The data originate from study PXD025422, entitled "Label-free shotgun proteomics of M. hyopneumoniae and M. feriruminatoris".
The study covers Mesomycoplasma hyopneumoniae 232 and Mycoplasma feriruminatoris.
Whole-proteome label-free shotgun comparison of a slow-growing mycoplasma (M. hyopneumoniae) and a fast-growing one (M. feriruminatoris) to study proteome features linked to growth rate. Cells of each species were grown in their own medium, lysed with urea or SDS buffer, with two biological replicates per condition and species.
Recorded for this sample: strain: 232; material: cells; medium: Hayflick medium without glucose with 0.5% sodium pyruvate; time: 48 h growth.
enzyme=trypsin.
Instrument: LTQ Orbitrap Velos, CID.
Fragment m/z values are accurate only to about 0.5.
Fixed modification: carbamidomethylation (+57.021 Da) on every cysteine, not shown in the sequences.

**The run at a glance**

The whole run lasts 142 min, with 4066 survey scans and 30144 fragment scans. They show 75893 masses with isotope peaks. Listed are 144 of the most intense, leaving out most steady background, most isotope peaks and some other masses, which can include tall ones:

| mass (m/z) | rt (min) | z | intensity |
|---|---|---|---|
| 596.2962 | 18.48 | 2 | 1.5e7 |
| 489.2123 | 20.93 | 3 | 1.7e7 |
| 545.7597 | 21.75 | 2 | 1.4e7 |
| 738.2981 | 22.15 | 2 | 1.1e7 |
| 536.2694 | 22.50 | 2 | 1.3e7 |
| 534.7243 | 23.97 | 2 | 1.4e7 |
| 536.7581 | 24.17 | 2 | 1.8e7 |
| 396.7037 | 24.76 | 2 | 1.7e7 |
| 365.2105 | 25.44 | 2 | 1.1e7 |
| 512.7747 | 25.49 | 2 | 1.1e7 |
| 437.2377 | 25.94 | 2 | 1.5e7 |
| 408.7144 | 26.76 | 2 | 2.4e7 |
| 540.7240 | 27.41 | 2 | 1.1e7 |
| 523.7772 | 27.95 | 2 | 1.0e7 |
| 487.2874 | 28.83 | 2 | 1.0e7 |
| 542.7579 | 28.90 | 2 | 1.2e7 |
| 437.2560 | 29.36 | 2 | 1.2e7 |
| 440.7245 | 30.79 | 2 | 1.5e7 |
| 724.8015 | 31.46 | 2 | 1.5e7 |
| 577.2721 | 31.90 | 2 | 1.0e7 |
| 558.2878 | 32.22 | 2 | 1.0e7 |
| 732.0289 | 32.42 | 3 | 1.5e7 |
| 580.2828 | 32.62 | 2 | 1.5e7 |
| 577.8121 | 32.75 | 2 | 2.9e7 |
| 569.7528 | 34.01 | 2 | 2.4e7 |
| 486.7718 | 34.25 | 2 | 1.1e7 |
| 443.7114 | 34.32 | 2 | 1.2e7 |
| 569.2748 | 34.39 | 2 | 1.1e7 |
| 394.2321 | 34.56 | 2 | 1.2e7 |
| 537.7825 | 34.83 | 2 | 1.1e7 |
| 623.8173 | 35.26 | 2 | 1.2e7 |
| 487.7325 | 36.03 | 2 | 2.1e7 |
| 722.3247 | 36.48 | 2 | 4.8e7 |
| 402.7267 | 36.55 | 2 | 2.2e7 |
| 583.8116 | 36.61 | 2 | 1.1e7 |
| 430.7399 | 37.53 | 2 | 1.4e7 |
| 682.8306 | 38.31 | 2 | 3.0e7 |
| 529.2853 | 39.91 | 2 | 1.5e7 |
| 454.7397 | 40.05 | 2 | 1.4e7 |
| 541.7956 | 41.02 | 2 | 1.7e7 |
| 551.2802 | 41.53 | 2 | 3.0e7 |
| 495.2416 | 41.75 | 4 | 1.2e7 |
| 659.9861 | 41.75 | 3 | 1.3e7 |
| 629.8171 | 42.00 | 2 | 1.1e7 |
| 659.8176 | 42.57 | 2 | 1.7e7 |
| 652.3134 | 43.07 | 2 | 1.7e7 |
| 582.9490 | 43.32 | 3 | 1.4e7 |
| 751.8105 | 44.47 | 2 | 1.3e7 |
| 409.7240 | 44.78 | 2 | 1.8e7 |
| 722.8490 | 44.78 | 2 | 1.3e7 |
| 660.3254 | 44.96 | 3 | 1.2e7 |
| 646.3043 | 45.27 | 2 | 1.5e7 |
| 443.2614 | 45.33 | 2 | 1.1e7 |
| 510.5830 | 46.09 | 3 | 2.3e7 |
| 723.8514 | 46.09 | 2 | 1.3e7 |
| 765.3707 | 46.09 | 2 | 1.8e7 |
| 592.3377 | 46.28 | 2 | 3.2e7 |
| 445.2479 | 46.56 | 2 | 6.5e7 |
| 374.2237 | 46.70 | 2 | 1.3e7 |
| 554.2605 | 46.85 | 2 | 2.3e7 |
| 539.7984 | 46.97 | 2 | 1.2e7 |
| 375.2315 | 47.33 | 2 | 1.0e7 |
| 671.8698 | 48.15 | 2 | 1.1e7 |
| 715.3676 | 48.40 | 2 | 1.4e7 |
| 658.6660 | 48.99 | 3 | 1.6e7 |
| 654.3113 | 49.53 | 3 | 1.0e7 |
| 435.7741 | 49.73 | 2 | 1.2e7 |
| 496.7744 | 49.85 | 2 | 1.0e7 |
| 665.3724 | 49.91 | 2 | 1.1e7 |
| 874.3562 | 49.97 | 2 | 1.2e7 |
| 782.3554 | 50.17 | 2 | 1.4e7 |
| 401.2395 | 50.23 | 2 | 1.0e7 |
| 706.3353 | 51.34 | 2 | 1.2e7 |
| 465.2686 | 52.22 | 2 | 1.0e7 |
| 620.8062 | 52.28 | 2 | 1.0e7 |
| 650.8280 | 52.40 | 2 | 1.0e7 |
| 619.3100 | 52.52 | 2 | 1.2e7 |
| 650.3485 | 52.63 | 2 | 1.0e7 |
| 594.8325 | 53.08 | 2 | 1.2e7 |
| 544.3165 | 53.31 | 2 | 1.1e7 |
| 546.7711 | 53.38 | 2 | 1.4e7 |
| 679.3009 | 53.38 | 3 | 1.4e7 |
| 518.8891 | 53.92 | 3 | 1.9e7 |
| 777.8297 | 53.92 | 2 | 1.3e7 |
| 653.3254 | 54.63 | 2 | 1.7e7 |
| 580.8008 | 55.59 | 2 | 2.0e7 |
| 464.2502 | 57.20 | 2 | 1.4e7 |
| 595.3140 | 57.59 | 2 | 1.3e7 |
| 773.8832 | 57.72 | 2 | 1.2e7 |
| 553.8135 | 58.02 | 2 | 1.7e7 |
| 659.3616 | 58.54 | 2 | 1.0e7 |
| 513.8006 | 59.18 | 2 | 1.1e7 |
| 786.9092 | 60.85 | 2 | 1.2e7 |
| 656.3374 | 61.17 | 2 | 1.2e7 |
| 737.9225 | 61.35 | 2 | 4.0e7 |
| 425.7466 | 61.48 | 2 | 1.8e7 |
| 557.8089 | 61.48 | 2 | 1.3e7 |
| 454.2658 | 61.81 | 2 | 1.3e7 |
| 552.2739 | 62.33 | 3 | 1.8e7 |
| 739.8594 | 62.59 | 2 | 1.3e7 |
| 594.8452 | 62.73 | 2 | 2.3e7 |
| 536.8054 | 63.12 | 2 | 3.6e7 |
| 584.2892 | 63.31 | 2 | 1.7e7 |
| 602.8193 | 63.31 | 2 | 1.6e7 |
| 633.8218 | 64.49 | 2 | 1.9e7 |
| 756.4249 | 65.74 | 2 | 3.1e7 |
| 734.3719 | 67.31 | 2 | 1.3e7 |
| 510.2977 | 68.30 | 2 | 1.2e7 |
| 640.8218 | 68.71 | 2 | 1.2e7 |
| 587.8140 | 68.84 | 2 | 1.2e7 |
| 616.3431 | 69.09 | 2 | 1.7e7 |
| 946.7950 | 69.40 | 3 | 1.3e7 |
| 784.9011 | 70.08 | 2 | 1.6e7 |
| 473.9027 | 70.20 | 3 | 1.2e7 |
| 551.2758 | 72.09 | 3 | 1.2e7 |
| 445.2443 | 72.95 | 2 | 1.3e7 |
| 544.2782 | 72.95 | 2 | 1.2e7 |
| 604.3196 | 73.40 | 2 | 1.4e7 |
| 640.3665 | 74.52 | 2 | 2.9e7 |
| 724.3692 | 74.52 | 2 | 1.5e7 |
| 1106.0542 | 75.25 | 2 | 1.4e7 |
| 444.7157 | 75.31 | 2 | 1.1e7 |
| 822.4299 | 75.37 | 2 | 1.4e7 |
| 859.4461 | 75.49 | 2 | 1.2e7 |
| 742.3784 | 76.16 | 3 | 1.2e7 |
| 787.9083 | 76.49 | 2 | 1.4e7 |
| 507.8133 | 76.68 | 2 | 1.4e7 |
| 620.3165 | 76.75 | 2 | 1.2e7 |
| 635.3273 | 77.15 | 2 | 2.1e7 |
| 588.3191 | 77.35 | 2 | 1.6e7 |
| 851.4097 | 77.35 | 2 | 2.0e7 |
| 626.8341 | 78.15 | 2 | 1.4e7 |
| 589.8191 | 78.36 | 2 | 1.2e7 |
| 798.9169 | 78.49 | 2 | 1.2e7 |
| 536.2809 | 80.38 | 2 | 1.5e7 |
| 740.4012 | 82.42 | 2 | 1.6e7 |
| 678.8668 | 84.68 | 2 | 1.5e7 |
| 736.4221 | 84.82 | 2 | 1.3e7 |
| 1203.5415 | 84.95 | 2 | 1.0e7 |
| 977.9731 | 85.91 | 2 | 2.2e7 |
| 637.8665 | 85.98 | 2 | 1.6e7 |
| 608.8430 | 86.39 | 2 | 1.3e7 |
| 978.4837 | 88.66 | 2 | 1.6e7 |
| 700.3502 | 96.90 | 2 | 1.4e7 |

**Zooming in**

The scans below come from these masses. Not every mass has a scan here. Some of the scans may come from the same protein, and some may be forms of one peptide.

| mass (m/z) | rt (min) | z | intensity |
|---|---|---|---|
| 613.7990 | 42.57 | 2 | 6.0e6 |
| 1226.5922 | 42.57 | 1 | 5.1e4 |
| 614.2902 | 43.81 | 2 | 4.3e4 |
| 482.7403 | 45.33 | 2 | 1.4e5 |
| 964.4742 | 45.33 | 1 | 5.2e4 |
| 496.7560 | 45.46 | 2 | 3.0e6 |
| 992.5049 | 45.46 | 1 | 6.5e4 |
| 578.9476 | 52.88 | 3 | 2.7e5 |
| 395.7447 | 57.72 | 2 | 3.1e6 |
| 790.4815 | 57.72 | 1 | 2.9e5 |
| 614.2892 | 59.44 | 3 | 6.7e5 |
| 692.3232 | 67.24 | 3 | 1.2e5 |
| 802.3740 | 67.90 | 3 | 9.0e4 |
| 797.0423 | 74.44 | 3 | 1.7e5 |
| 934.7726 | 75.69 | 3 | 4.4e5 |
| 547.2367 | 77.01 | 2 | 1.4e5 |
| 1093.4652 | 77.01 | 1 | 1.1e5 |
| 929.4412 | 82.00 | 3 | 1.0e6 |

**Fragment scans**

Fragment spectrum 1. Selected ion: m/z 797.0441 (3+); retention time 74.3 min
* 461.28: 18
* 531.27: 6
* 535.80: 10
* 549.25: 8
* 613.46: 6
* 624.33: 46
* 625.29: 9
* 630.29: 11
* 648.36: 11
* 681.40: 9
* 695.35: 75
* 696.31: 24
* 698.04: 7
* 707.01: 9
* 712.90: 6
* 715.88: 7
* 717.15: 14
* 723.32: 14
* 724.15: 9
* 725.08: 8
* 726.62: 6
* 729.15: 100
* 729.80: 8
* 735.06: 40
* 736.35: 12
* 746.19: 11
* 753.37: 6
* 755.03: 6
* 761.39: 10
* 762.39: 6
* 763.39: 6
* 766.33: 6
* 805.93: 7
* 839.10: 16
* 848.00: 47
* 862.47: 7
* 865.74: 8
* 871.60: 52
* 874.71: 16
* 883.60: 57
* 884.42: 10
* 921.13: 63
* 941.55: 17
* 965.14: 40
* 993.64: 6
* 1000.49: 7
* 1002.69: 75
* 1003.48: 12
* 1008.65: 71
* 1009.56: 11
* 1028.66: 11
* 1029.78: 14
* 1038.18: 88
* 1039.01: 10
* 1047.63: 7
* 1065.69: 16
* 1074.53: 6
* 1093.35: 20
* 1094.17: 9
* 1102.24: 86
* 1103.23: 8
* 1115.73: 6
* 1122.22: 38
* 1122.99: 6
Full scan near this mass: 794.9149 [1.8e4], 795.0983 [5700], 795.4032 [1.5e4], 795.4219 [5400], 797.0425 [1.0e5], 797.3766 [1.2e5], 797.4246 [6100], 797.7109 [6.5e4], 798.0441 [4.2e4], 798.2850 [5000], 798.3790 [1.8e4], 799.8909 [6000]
Sequence: SVQAYVMGEHGDSSFVAYSNIK (0.99)
Matched peaks: y4+ at 461.28 | b5-H2O+ at 531.27 | b5+ at 549.25 | y5+ at 624.33 | y5+ isotope at 625.29 | b6-H2O+ at 630.29 | b6+ at 648.36 | b13++ at 681.40 | y6+ at 695.35 | y6+ isotope at 696.31 | y13++ at 712.90 | b14-H2O++ at 715.88 | y20+++ at 735.06 | b7-H2O+ at 761.39 | y15++ at 805.93 | b16-H2O++ at 839.10 | b16++ at 848.00 | y16-H2O++ at 862.47 | y16++ at 871.60 | b17++ at 883.60 | y17++ at 921.13 | y8+ at 941.55 | b18++ at 965.14 | y18++ at 1002.69 | b19++ at 1008.65 | y9+ at 1028.66 | y19++ at 1038.18 | b20++ at 1065.69 | a10+ at 1074.53 | y20++ at 1102.24 | b21++ at 1122.22

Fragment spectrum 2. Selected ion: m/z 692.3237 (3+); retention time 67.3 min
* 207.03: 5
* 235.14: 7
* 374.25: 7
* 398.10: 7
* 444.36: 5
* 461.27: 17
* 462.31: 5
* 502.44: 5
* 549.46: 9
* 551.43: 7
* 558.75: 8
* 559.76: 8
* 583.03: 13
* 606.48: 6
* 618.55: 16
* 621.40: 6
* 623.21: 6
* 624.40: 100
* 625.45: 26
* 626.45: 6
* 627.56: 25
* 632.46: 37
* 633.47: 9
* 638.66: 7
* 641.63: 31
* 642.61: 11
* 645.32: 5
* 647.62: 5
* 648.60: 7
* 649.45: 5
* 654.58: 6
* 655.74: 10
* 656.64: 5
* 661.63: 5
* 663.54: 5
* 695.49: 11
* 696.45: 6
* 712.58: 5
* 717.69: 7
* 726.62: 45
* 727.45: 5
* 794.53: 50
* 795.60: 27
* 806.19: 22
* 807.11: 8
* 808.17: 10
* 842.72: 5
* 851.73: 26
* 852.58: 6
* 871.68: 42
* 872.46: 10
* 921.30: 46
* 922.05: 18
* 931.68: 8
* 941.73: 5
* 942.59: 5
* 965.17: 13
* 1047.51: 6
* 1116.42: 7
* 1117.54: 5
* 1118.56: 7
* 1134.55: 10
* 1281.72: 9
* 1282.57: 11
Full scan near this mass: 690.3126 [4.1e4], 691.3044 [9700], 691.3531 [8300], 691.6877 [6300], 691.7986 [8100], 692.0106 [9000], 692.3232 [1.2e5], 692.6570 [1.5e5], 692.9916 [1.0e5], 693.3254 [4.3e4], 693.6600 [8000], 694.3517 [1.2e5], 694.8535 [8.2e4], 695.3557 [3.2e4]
Compared with scan 1, this peptide measures about 314.16 Da lighter. Shared peaks include that scan's y4+, y5+, y6+, y8+, y15++, y16++ and y17++. Shifted by that mass, divided by the ion's charge: scan 1's b5+ to 235.14 (b2+ here), b17++ to 726.62 (b14++ here), b18++ to 808.17 (b15++ here), b19++ to 851.73 (b16++ here), b21++ to 965.17 (b18++ here).
Sequence: AYVMGEHGDSSFVAYSNIK (0.99)
Matched peaks: b2+ at 235.14 | y3+ at 374.25 | y4-NH3+ at 444.36 | y4+ at 461.27 | y4+ isotope at 462.31 | y10-H2O++ at 549.46 | y5-H2O+ at 606.48 | y5+ at 624.40 | y5+ isotope at 625.45 | b12-H2O++ at 632.46 | b12++ at 641.63 | y6+ at 695.49 | y6+ isotope at 696.45 | b14++ at 726.62 | y7+ at 794.53 | y7+ isotope at 795.60 | y15++ at 806.19 | b15++ at 808.17 | b16++ at 851.73 | y16++ at 871.68 | y17++ at 921.30 | y8+ at 941.73 | b18++ at 965.17 | b10+ at 1047.51 | b11+ at 1134.55 | b12+ at 1281.72

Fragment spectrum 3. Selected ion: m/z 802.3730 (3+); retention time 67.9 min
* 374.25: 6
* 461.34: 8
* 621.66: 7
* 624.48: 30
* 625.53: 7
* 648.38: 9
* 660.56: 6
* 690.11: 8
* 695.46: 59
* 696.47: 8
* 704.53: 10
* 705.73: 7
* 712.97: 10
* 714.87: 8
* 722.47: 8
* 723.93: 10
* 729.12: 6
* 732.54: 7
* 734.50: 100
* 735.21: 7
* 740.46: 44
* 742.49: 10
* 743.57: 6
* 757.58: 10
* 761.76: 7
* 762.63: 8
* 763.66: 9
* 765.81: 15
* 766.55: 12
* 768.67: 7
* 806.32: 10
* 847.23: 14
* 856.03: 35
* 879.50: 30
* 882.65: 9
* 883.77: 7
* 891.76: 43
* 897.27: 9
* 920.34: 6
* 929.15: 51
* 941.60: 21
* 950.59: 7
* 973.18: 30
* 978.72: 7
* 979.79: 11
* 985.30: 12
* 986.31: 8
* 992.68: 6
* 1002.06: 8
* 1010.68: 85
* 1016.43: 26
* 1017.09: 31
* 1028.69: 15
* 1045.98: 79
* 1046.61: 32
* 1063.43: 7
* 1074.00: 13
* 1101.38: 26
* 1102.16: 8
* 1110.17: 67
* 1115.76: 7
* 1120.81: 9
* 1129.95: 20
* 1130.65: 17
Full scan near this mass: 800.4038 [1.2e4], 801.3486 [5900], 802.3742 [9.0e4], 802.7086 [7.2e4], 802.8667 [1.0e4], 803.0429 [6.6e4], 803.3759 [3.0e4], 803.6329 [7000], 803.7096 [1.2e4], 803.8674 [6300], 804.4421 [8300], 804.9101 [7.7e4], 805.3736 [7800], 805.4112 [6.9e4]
Against scan 1, this peptide measures about 15.99 Da heavier. Shared peaks include that scan's b6+, y4+, y5+, y6+, y8+, y9+ and y13++. Moved by the same mass, divided by the ion's charge: scan 1's b16++ to 856.03, b17++ to 891.76, b18++ to 973.18, b19++ to 1016.43, b21++ to 1129.95.
Sequence: SVQAYVM(+15.99)GEHGDSSFVAYSNIK (0.99)
Matched peaks: y3+ at 374.25 | y4+ at 461.34 | y5+ at 624.48 | y5+ isotope at 625.53 | b6+ at 648.38 | y6+ at 695.46 | y6+ isotope at 696.47 | y13++ at 712.97 | b14-H2O++ at 723.93 | y20+++ at 740.46 | y15++ or b15++ at 806.32 | b16++ at 856.03 | y16++ at 879.50 | b17-H2O++ at 882.65 | b17++ at 891.76 | y17++ at 929.15 | y8+ at 941.60 | b18++ at 973.18 | y18++ at 1010.68 | b19++ at 1016.43 | y9+ at 1028.69 | y19++ at 1045.98 | y20++ at 1110.17 | y10+ at 1115.76 | b21++ at 1129.95

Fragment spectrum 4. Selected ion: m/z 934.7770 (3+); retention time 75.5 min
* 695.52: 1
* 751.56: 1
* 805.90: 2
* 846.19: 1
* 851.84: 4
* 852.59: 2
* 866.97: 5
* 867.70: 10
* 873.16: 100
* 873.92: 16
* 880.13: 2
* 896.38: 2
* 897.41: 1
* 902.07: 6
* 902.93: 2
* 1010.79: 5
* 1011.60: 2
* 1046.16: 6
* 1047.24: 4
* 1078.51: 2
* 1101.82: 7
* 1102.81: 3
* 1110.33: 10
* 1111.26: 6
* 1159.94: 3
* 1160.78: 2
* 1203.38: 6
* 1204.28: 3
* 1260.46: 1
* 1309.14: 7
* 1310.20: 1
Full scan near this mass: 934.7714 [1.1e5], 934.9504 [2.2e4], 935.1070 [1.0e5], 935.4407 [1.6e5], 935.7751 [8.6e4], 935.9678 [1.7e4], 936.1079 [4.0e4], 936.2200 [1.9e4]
Sequence: VSPNSVQAYVM(+15.99)GEHGDSSFVAYSNIK (0.90)
Matched peaks: y24+++ at 873.16 | y20++ at 1110.33 | y22++ at 1203.38

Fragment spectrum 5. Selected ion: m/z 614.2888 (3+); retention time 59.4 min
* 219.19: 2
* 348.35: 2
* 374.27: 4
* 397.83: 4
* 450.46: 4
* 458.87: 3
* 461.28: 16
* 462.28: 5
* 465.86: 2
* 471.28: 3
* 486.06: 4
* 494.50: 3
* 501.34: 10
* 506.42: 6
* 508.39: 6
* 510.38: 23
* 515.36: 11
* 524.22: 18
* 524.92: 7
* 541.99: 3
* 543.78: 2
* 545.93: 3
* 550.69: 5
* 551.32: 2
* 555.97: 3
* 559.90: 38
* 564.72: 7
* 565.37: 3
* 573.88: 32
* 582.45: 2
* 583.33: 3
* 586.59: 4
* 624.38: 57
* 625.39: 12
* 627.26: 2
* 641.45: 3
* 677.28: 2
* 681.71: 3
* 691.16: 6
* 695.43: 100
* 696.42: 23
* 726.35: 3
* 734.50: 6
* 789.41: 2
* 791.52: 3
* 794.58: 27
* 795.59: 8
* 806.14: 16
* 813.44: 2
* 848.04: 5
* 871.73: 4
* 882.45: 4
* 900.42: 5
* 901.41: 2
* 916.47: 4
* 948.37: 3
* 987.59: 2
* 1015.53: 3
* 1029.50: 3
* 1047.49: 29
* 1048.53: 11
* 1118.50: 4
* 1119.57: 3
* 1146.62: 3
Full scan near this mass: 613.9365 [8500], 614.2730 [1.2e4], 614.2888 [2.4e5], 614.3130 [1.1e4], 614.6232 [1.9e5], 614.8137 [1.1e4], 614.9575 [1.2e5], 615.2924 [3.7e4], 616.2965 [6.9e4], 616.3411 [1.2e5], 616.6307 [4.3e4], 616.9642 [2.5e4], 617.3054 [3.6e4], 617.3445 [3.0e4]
Compared with scan 2, this peptide measures about 234.10 Da lighter. The peaks in common include scan 2's y3+, y4+, y5+, y6+, y7+ and y15++. Shifted by that mass, divided by the ion's charge: scan 2's b10+ to 813.44 (b8+ here), b11+ to 900.42 (b9+ here), b12+ to 1047.49 (b10+ here), b12++ to 524.22 (b10++ here), b16++ to 734.50 (b14++ here).
Sequence: VMGEHGDSSFVAYSNIK (0.99)
Matched peaks: y3+ at 374.27 | y4+ at 461.28 | y8++ at 471.28 | b10++ at 524.22 | b11++ at 573.88 | a6+ at 583.33 | y5+ at 624.38 | y5+ isotope at 625.39 | y6+ at 695.43 | y6+ isotope at 696.42 | b7+ at 726.35 | b14++ at 734.50 | b15++ at 791.52 | y7+ at 794.58 | y7+ isotope at 795.59 | y15++ at 806.14 | b8+ at 813.44 | b16++ at 848.04 | b9+ at 900.42 | b9+ isotope at 901.41 | b10-H2O+ at 1029.50 | b10+ at 1047.49 | b10+ isotope at 1048.53 | b11+ at 1146.62

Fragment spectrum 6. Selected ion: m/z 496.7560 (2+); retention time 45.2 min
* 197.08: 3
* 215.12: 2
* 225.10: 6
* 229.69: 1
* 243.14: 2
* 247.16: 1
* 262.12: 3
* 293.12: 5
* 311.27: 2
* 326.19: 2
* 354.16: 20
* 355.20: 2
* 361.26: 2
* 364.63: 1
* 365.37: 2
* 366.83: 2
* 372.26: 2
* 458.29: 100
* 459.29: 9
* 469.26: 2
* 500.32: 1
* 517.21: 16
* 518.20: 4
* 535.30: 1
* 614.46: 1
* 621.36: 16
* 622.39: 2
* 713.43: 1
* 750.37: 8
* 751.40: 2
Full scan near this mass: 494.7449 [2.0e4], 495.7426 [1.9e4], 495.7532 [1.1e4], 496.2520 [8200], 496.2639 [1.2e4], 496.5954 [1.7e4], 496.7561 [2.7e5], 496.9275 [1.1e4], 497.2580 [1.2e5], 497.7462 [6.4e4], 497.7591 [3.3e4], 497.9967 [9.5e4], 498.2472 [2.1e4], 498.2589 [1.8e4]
Sequence: ELEYPVSR (0.99)
Matched peaks: b2-H2O+ at 225.10 | b2+ at 243.14 | y2+ at 262.12 | b3-H2O+ at 354.16 | b3-H2O+ isotope at 355.20 | y3+ at 361.26 | y4+ at 458.29 | y4+ isotope at 459.29 | b4-H2O+ at 517.21 | b4-H2O+ isotope at 518.20 | b4+ at 535.30 | y5+ at 621.36 | y5+ isotope at 622.39 | y6+ at 750.37 | y6+ isotope at 751.40

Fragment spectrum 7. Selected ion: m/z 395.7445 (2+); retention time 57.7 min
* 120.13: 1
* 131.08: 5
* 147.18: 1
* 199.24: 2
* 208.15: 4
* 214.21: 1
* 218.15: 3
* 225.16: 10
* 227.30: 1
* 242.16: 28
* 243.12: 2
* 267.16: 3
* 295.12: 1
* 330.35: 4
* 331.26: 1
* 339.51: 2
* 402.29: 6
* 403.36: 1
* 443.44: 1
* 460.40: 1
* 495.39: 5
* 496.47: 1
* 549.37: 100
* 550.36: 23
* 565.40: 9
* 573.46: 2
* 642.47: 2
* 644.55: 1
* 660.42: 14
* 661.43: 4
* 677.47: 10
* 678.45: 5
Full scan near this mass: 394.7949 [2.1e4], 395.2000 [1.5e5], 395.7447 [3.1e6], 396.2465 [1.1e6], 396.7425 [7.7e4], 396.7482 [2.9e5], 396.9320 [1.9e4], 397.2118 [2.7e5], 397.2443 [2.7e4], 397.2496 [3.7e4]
Sequence: LQFAIAK (0.99)
Matched peaks: immonium F at 120.13 | y1+ at 147.18 | y2+ at 218.15 | b2-NH3+ at 225.16 | b2+ at 242.16 | y6++ at 339.51 | y4+ at 402.29 | y4+ isotope at 403.36 | y5+ at 549.37 | y5+ isotope at 550.36 | y6-NH3+ at 660.42 | y6-NH3+ isotope at 661.43 | y6+ at 677.47 | y6+ isotope at 678.45

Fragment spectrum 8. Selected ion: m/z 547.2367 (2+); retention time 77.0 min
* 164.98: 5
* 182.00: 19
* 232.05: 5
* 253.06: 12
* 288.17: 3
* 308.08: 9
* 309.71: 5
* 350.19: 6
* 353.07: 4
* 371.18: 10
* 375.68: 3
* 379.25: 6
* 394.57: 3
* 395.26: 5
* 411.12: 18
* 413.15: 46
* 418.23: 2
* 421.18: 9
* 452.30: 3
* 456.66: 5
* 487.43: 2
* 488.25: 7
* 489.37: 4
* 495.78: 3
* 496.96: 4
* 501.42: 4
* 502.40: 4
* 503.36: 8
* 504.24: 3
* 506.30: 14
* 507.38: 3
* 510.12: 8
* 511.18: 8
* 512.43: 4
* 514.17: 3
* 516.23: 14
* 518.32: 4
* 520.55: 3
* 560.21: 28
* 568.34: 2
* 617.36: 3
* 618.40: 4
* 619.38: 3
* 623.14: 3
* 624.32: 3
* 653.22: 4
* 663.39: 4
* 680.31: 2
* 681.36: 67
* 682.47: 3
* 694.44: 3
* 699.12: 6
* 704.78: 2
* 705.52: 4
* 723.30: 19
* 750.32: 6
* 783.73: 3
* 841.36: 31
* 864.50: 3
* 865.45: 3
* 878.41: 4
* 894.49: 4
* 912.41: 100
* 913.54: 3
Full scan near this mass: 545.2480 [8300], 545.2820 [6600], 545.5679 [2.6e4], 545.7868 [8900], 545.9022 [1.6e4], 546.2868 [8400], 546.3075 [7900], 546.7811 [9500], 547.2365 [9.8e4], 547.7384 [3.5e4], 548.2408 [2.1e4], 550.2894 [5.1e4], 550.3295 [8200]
Sequence: IAGEYFCAY (0.99)
Matched peaks: y1+ at 182.00 | y2+ at 253.06 | b4+ at 371.18 | y3+ at 413.15 | a5+ at 506.30 | b5-H2O+ at 516.23 | y4+ at 560.21 | b6-H2O+ at 663.39 | b6+ at 681.36 | b6+ isotope at 682.47 | y5+ at 723.30 | b7+ at 841.36 | b8+ at 912.41 | b8+ isotope at 913.54

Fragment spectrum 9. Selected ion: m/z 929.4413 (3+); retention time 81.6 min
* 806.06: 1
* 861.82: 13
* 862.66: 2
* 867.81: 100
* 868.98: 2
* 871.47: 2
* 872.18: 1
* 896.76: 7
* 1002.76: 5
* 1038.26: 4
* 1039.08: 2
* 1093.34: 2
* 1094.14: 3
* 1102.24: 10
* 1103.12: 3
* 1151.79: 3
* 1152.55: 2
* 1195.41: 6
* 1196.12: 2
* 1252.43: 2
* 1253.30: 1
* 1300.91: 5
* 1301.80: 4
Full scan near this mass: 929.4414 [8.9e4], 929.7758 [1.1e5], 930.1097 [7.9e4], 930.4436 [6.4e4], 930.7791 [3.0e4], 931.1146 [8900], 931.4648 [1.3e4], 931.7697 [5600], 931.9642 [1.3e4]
Compared with scan 4, this peptide measures about 16.01 Da lighter. Moved by the same mass, divided by the ion's charge: scan 4's y20++ to 1102.24, y22++ to 1195.41, y24+++ to 867.81.
Sequence: VSPNSVQAYVMGEHGDSSFVAYSNIK (0.90)
Matched peaks: y24-H2O+++ or y24-NH3+++ at 861.82 | y24+++ at 867.81 | y25+++ at 896.76 | y18++ at 1002.76 | y20++ at 1102.24 | y21++ at 1151.79 | y22++ at 1195.41 | y23++ at 1252.43 | y24++ at 1300.91

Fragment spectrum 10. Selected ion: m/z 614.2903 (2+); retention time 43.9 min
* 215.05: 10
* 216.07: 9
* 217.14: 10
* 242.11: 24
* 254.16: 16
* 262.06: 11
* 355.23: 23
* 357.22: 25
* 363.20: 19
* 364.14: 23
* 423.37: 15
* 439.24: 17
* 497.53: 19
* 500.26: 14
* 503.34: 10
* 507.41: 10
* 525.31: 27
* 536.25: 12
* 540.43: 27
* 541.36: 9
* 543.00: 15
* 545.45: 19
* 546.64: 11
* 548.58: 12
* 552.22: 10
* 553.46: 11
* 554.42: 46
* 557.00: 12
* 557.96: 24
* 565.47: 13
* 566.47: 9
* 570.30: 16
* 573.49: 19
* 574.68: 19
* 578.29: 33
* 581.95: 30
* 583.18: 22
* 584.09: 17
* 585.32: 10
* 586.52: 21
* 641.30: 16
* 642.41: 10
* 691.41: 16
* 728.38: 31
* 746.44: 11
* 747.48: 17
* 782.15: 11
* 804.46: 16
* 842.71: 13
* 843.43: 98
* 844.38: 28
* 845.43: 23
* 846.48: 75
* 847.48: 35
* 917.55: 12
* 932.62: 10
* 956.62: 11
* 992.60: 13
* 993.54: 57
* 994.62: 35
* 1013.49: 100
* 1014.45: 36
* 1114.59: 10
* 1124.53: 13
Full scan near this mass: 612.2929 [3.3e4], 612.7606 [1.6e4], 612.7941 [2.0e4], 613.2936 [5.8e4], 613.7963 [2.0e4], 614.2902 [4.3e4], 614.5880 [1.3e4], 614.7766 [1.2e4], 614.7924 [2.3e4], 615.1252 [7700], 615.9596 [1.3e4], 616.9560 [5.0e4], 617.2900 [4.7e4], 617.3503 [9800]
Sequence: LTGIDSSN(+0.98)YEK (0.95)
Matched peaks: b2+ at 215.05 | b3-H2O+ at 254.16 | a4+ at 357.22 | y3+ at 439.24 | b5+ at 500.26 | y9++ at 507.41 | y4+ at 554.42 | y10++ at 557.96 | y5+ at 641.30 | y6+ at 728.38 | y7+ at 843.43 | y7+ isotope at 844.38 | y8+ at 956.62 | y9+ at 1013.49 | y9+ isotope at 1014.45 | y10+ at 1114.59

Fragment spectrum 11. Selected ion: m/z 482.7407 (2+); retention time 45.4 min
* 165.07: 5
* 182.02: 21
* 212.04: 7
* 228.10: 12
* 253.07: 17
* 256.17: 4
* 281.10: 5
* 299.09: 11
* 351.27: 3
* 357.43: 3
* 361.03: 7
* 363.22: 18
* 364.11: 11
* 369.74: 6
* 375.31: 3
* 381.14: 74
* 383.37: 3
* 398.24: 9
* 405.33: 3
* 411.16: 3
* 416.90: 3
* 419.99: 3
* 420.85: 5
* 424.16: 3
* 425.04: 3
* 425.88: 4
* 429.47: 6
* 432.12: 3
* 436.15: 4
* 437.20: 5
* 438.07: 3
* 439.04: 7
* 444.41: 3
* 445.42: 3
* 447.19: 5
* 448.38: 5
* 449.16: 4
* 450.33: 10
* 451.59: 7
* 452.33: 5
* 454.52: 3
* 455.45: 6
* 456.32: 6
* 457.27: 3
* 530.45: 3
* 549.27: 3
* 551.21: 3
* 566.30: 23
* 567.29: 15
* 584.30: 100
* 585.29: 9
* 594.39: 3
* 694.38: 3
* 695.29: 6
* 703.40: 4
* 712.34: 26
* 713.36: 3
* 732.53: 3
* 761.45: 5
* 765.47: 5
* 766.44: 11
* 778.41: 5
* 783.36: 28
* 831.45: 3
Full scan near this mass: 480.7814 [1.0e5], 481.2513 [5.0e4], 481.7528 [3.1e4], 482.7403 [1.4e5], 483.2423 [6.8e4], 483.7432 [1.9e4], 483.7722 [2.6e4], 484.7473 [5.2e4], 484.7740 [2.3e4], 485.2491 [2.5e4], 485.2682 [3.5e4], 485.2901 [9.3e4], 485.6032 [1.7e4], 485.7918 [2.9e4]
Sequence: VSPNSVQAY (0.99)
Matched peaks: y1+ at 182.02 | y2+ at 253.07 | a3+ at 256.17 | y3-H2O+ at 363.22 | y3+ at 381.14 | b4+ at 398.24 | y5-H2O+ at 549.27 | b6-H2O+ at 566.30 | b6+ at 584.30 | b6+ isotope at 585.29 | b7-H2O+ at 694.38 | b7-NH3+ at 695.29 | b7+ at 712.34 | b7+ isotope at 713.36 | b8-NH3+ at 766.44 | y7+ at 778.41 | b8+ at 783.36

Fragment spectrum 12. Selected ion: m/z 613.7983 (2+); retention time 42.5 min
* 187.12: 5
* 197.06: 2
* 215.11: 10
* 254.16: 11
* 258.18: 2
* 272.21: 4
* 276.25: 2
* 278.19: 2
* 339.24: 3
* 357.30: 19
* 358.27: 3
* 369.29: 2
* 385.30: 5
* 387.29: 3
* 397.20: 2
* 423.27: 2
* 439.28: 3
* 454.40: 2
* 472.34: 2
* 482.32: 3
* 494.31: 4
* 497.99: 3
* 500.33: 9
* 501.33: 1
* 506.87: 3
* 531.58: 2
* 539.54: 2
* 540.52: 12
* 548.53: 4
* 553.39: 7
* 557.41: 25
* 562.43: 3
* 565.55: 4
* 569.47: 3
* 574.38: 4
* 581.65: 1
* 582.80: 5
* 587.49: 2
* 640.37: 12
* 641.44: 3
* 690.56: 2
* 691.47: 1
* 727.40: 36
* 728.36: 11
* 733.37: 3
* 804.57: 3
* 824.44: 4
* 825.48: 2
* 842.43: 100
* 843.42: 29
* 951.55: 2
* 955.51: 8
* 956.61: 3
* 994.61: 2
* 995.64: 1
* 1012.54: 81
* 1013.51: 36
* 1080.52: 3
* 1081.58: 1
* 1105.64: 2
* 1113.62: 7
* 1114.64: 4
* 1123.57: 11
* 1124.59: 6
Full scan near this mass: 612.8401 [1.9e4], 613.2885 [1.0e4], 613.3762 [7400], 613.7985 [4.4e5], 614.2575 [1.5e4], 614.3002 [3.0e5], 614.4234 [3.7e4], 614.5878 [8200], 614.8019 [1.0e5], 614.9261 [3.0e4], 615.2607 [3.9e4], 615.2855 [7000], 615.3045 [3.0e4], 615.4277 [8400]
Against scan 10, this peptide measures about 0.98 Da lighter. Shared peaks include scan 10's b2+, b5+ and y3+.
Sequence: LTGIDSSNYEK (0.99)
Matched peaks: a2+ at 187.12 | b2+ at 215.11 | b3-H2O+ at 254.16 | b3+ at 272.21 | y2+ at 276.25 | a4+ at 357.30 | b4+ at 385.30 | y3+ at 439.28 | a5+ at 472.34 | b5-H2O+ at 482.32 | b5+ at 500.33 | b5+ isotope at 501.33 | y9++ at 506.87 | y4+ at 553.39 | y10++ at 557.41 | b6-H2O+ at 569.47 | y5+ at 640.37 | y5+ isotope at 641.44 | y6+ at 727.40 | y6+ isotope at 728.36 | y7-H2O+ at 824.44 | y7+ at 842.43 | y7+ isotope at 843.42 | b9+ at 951.55 | y8+ at 955.51 | y8+ isotope at 956.61 | y9-H2O+ at 994.61 | y9-H2O+ isotope at 995.64 | y9+ at 1012.54 | y9+ isotope at 1013.51 | b10+ at 1080.52 | b10+ isotope at 1081.58 | y10+ at 1113.62 | y10+ isotope at 1114.64

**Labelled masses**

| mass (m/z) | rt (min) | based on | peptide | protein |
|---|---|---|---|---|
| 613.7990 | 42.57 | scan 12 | LTGIDSSNYEK | ldh |
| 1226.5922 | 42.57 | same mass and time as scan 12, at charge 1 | LTGIDSSNYEK | ldh |
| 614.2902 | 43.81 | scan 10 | LTGIDSSN(+0.98)YEK | ldh |
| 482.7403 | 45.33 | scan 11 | VSPNSVQAY | ldh |
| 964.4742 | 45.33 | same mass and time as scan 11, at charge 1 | VSPNSVQAY | ldh |
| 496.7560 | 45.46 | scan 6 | ELEYPVSR | ldh |
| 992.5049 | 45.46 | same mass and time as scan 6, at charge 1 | ELEYPVSR | ldh |
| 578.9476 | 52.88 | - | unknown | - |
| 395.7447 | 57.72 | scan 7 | LQFAIAK | ldh |
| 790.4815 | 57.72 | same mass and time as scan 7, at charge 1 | LQFAIAK | ldh |
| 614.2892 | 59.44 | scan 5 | VMGEHGDSSFVAYSNIK | ldh |
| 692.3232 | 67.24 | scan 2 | AYVMGEHGDSSFVAYSNIK | ldh |
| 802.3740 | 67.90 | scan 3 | SVQAYVM(+15.99)GEHGDSSFVAYSNIK | ldh |
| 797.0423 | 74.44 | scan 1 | SVQAYVMGEHGDSSFVAYSNIK | ldh |
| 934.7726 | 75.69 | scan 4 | VSPNSVQAYVM(+15.99)GEHGDSSFVAYSNIK | ldh |
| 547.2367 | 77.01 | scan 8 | IAGEYFCAY | ldh |
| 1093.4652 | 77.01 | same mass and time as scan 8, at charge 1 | IAGEYFCAY | ldh |
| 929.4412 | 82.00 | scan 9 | VSPNSVQAYVMGEHGDSSFVAYSNIK | ldh |

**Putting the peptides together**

- Scans 1, 2, 3, 4, 5, 6, 7, 8, 9, 10, 11 and 12: 9 peptides of L-lactate dehydrogenase (ldh, P0C0J2, Mesomycoplasma hyopneumoniae). These scans cover residues 153-159, 163-197 and 200-218 of its 315 residues.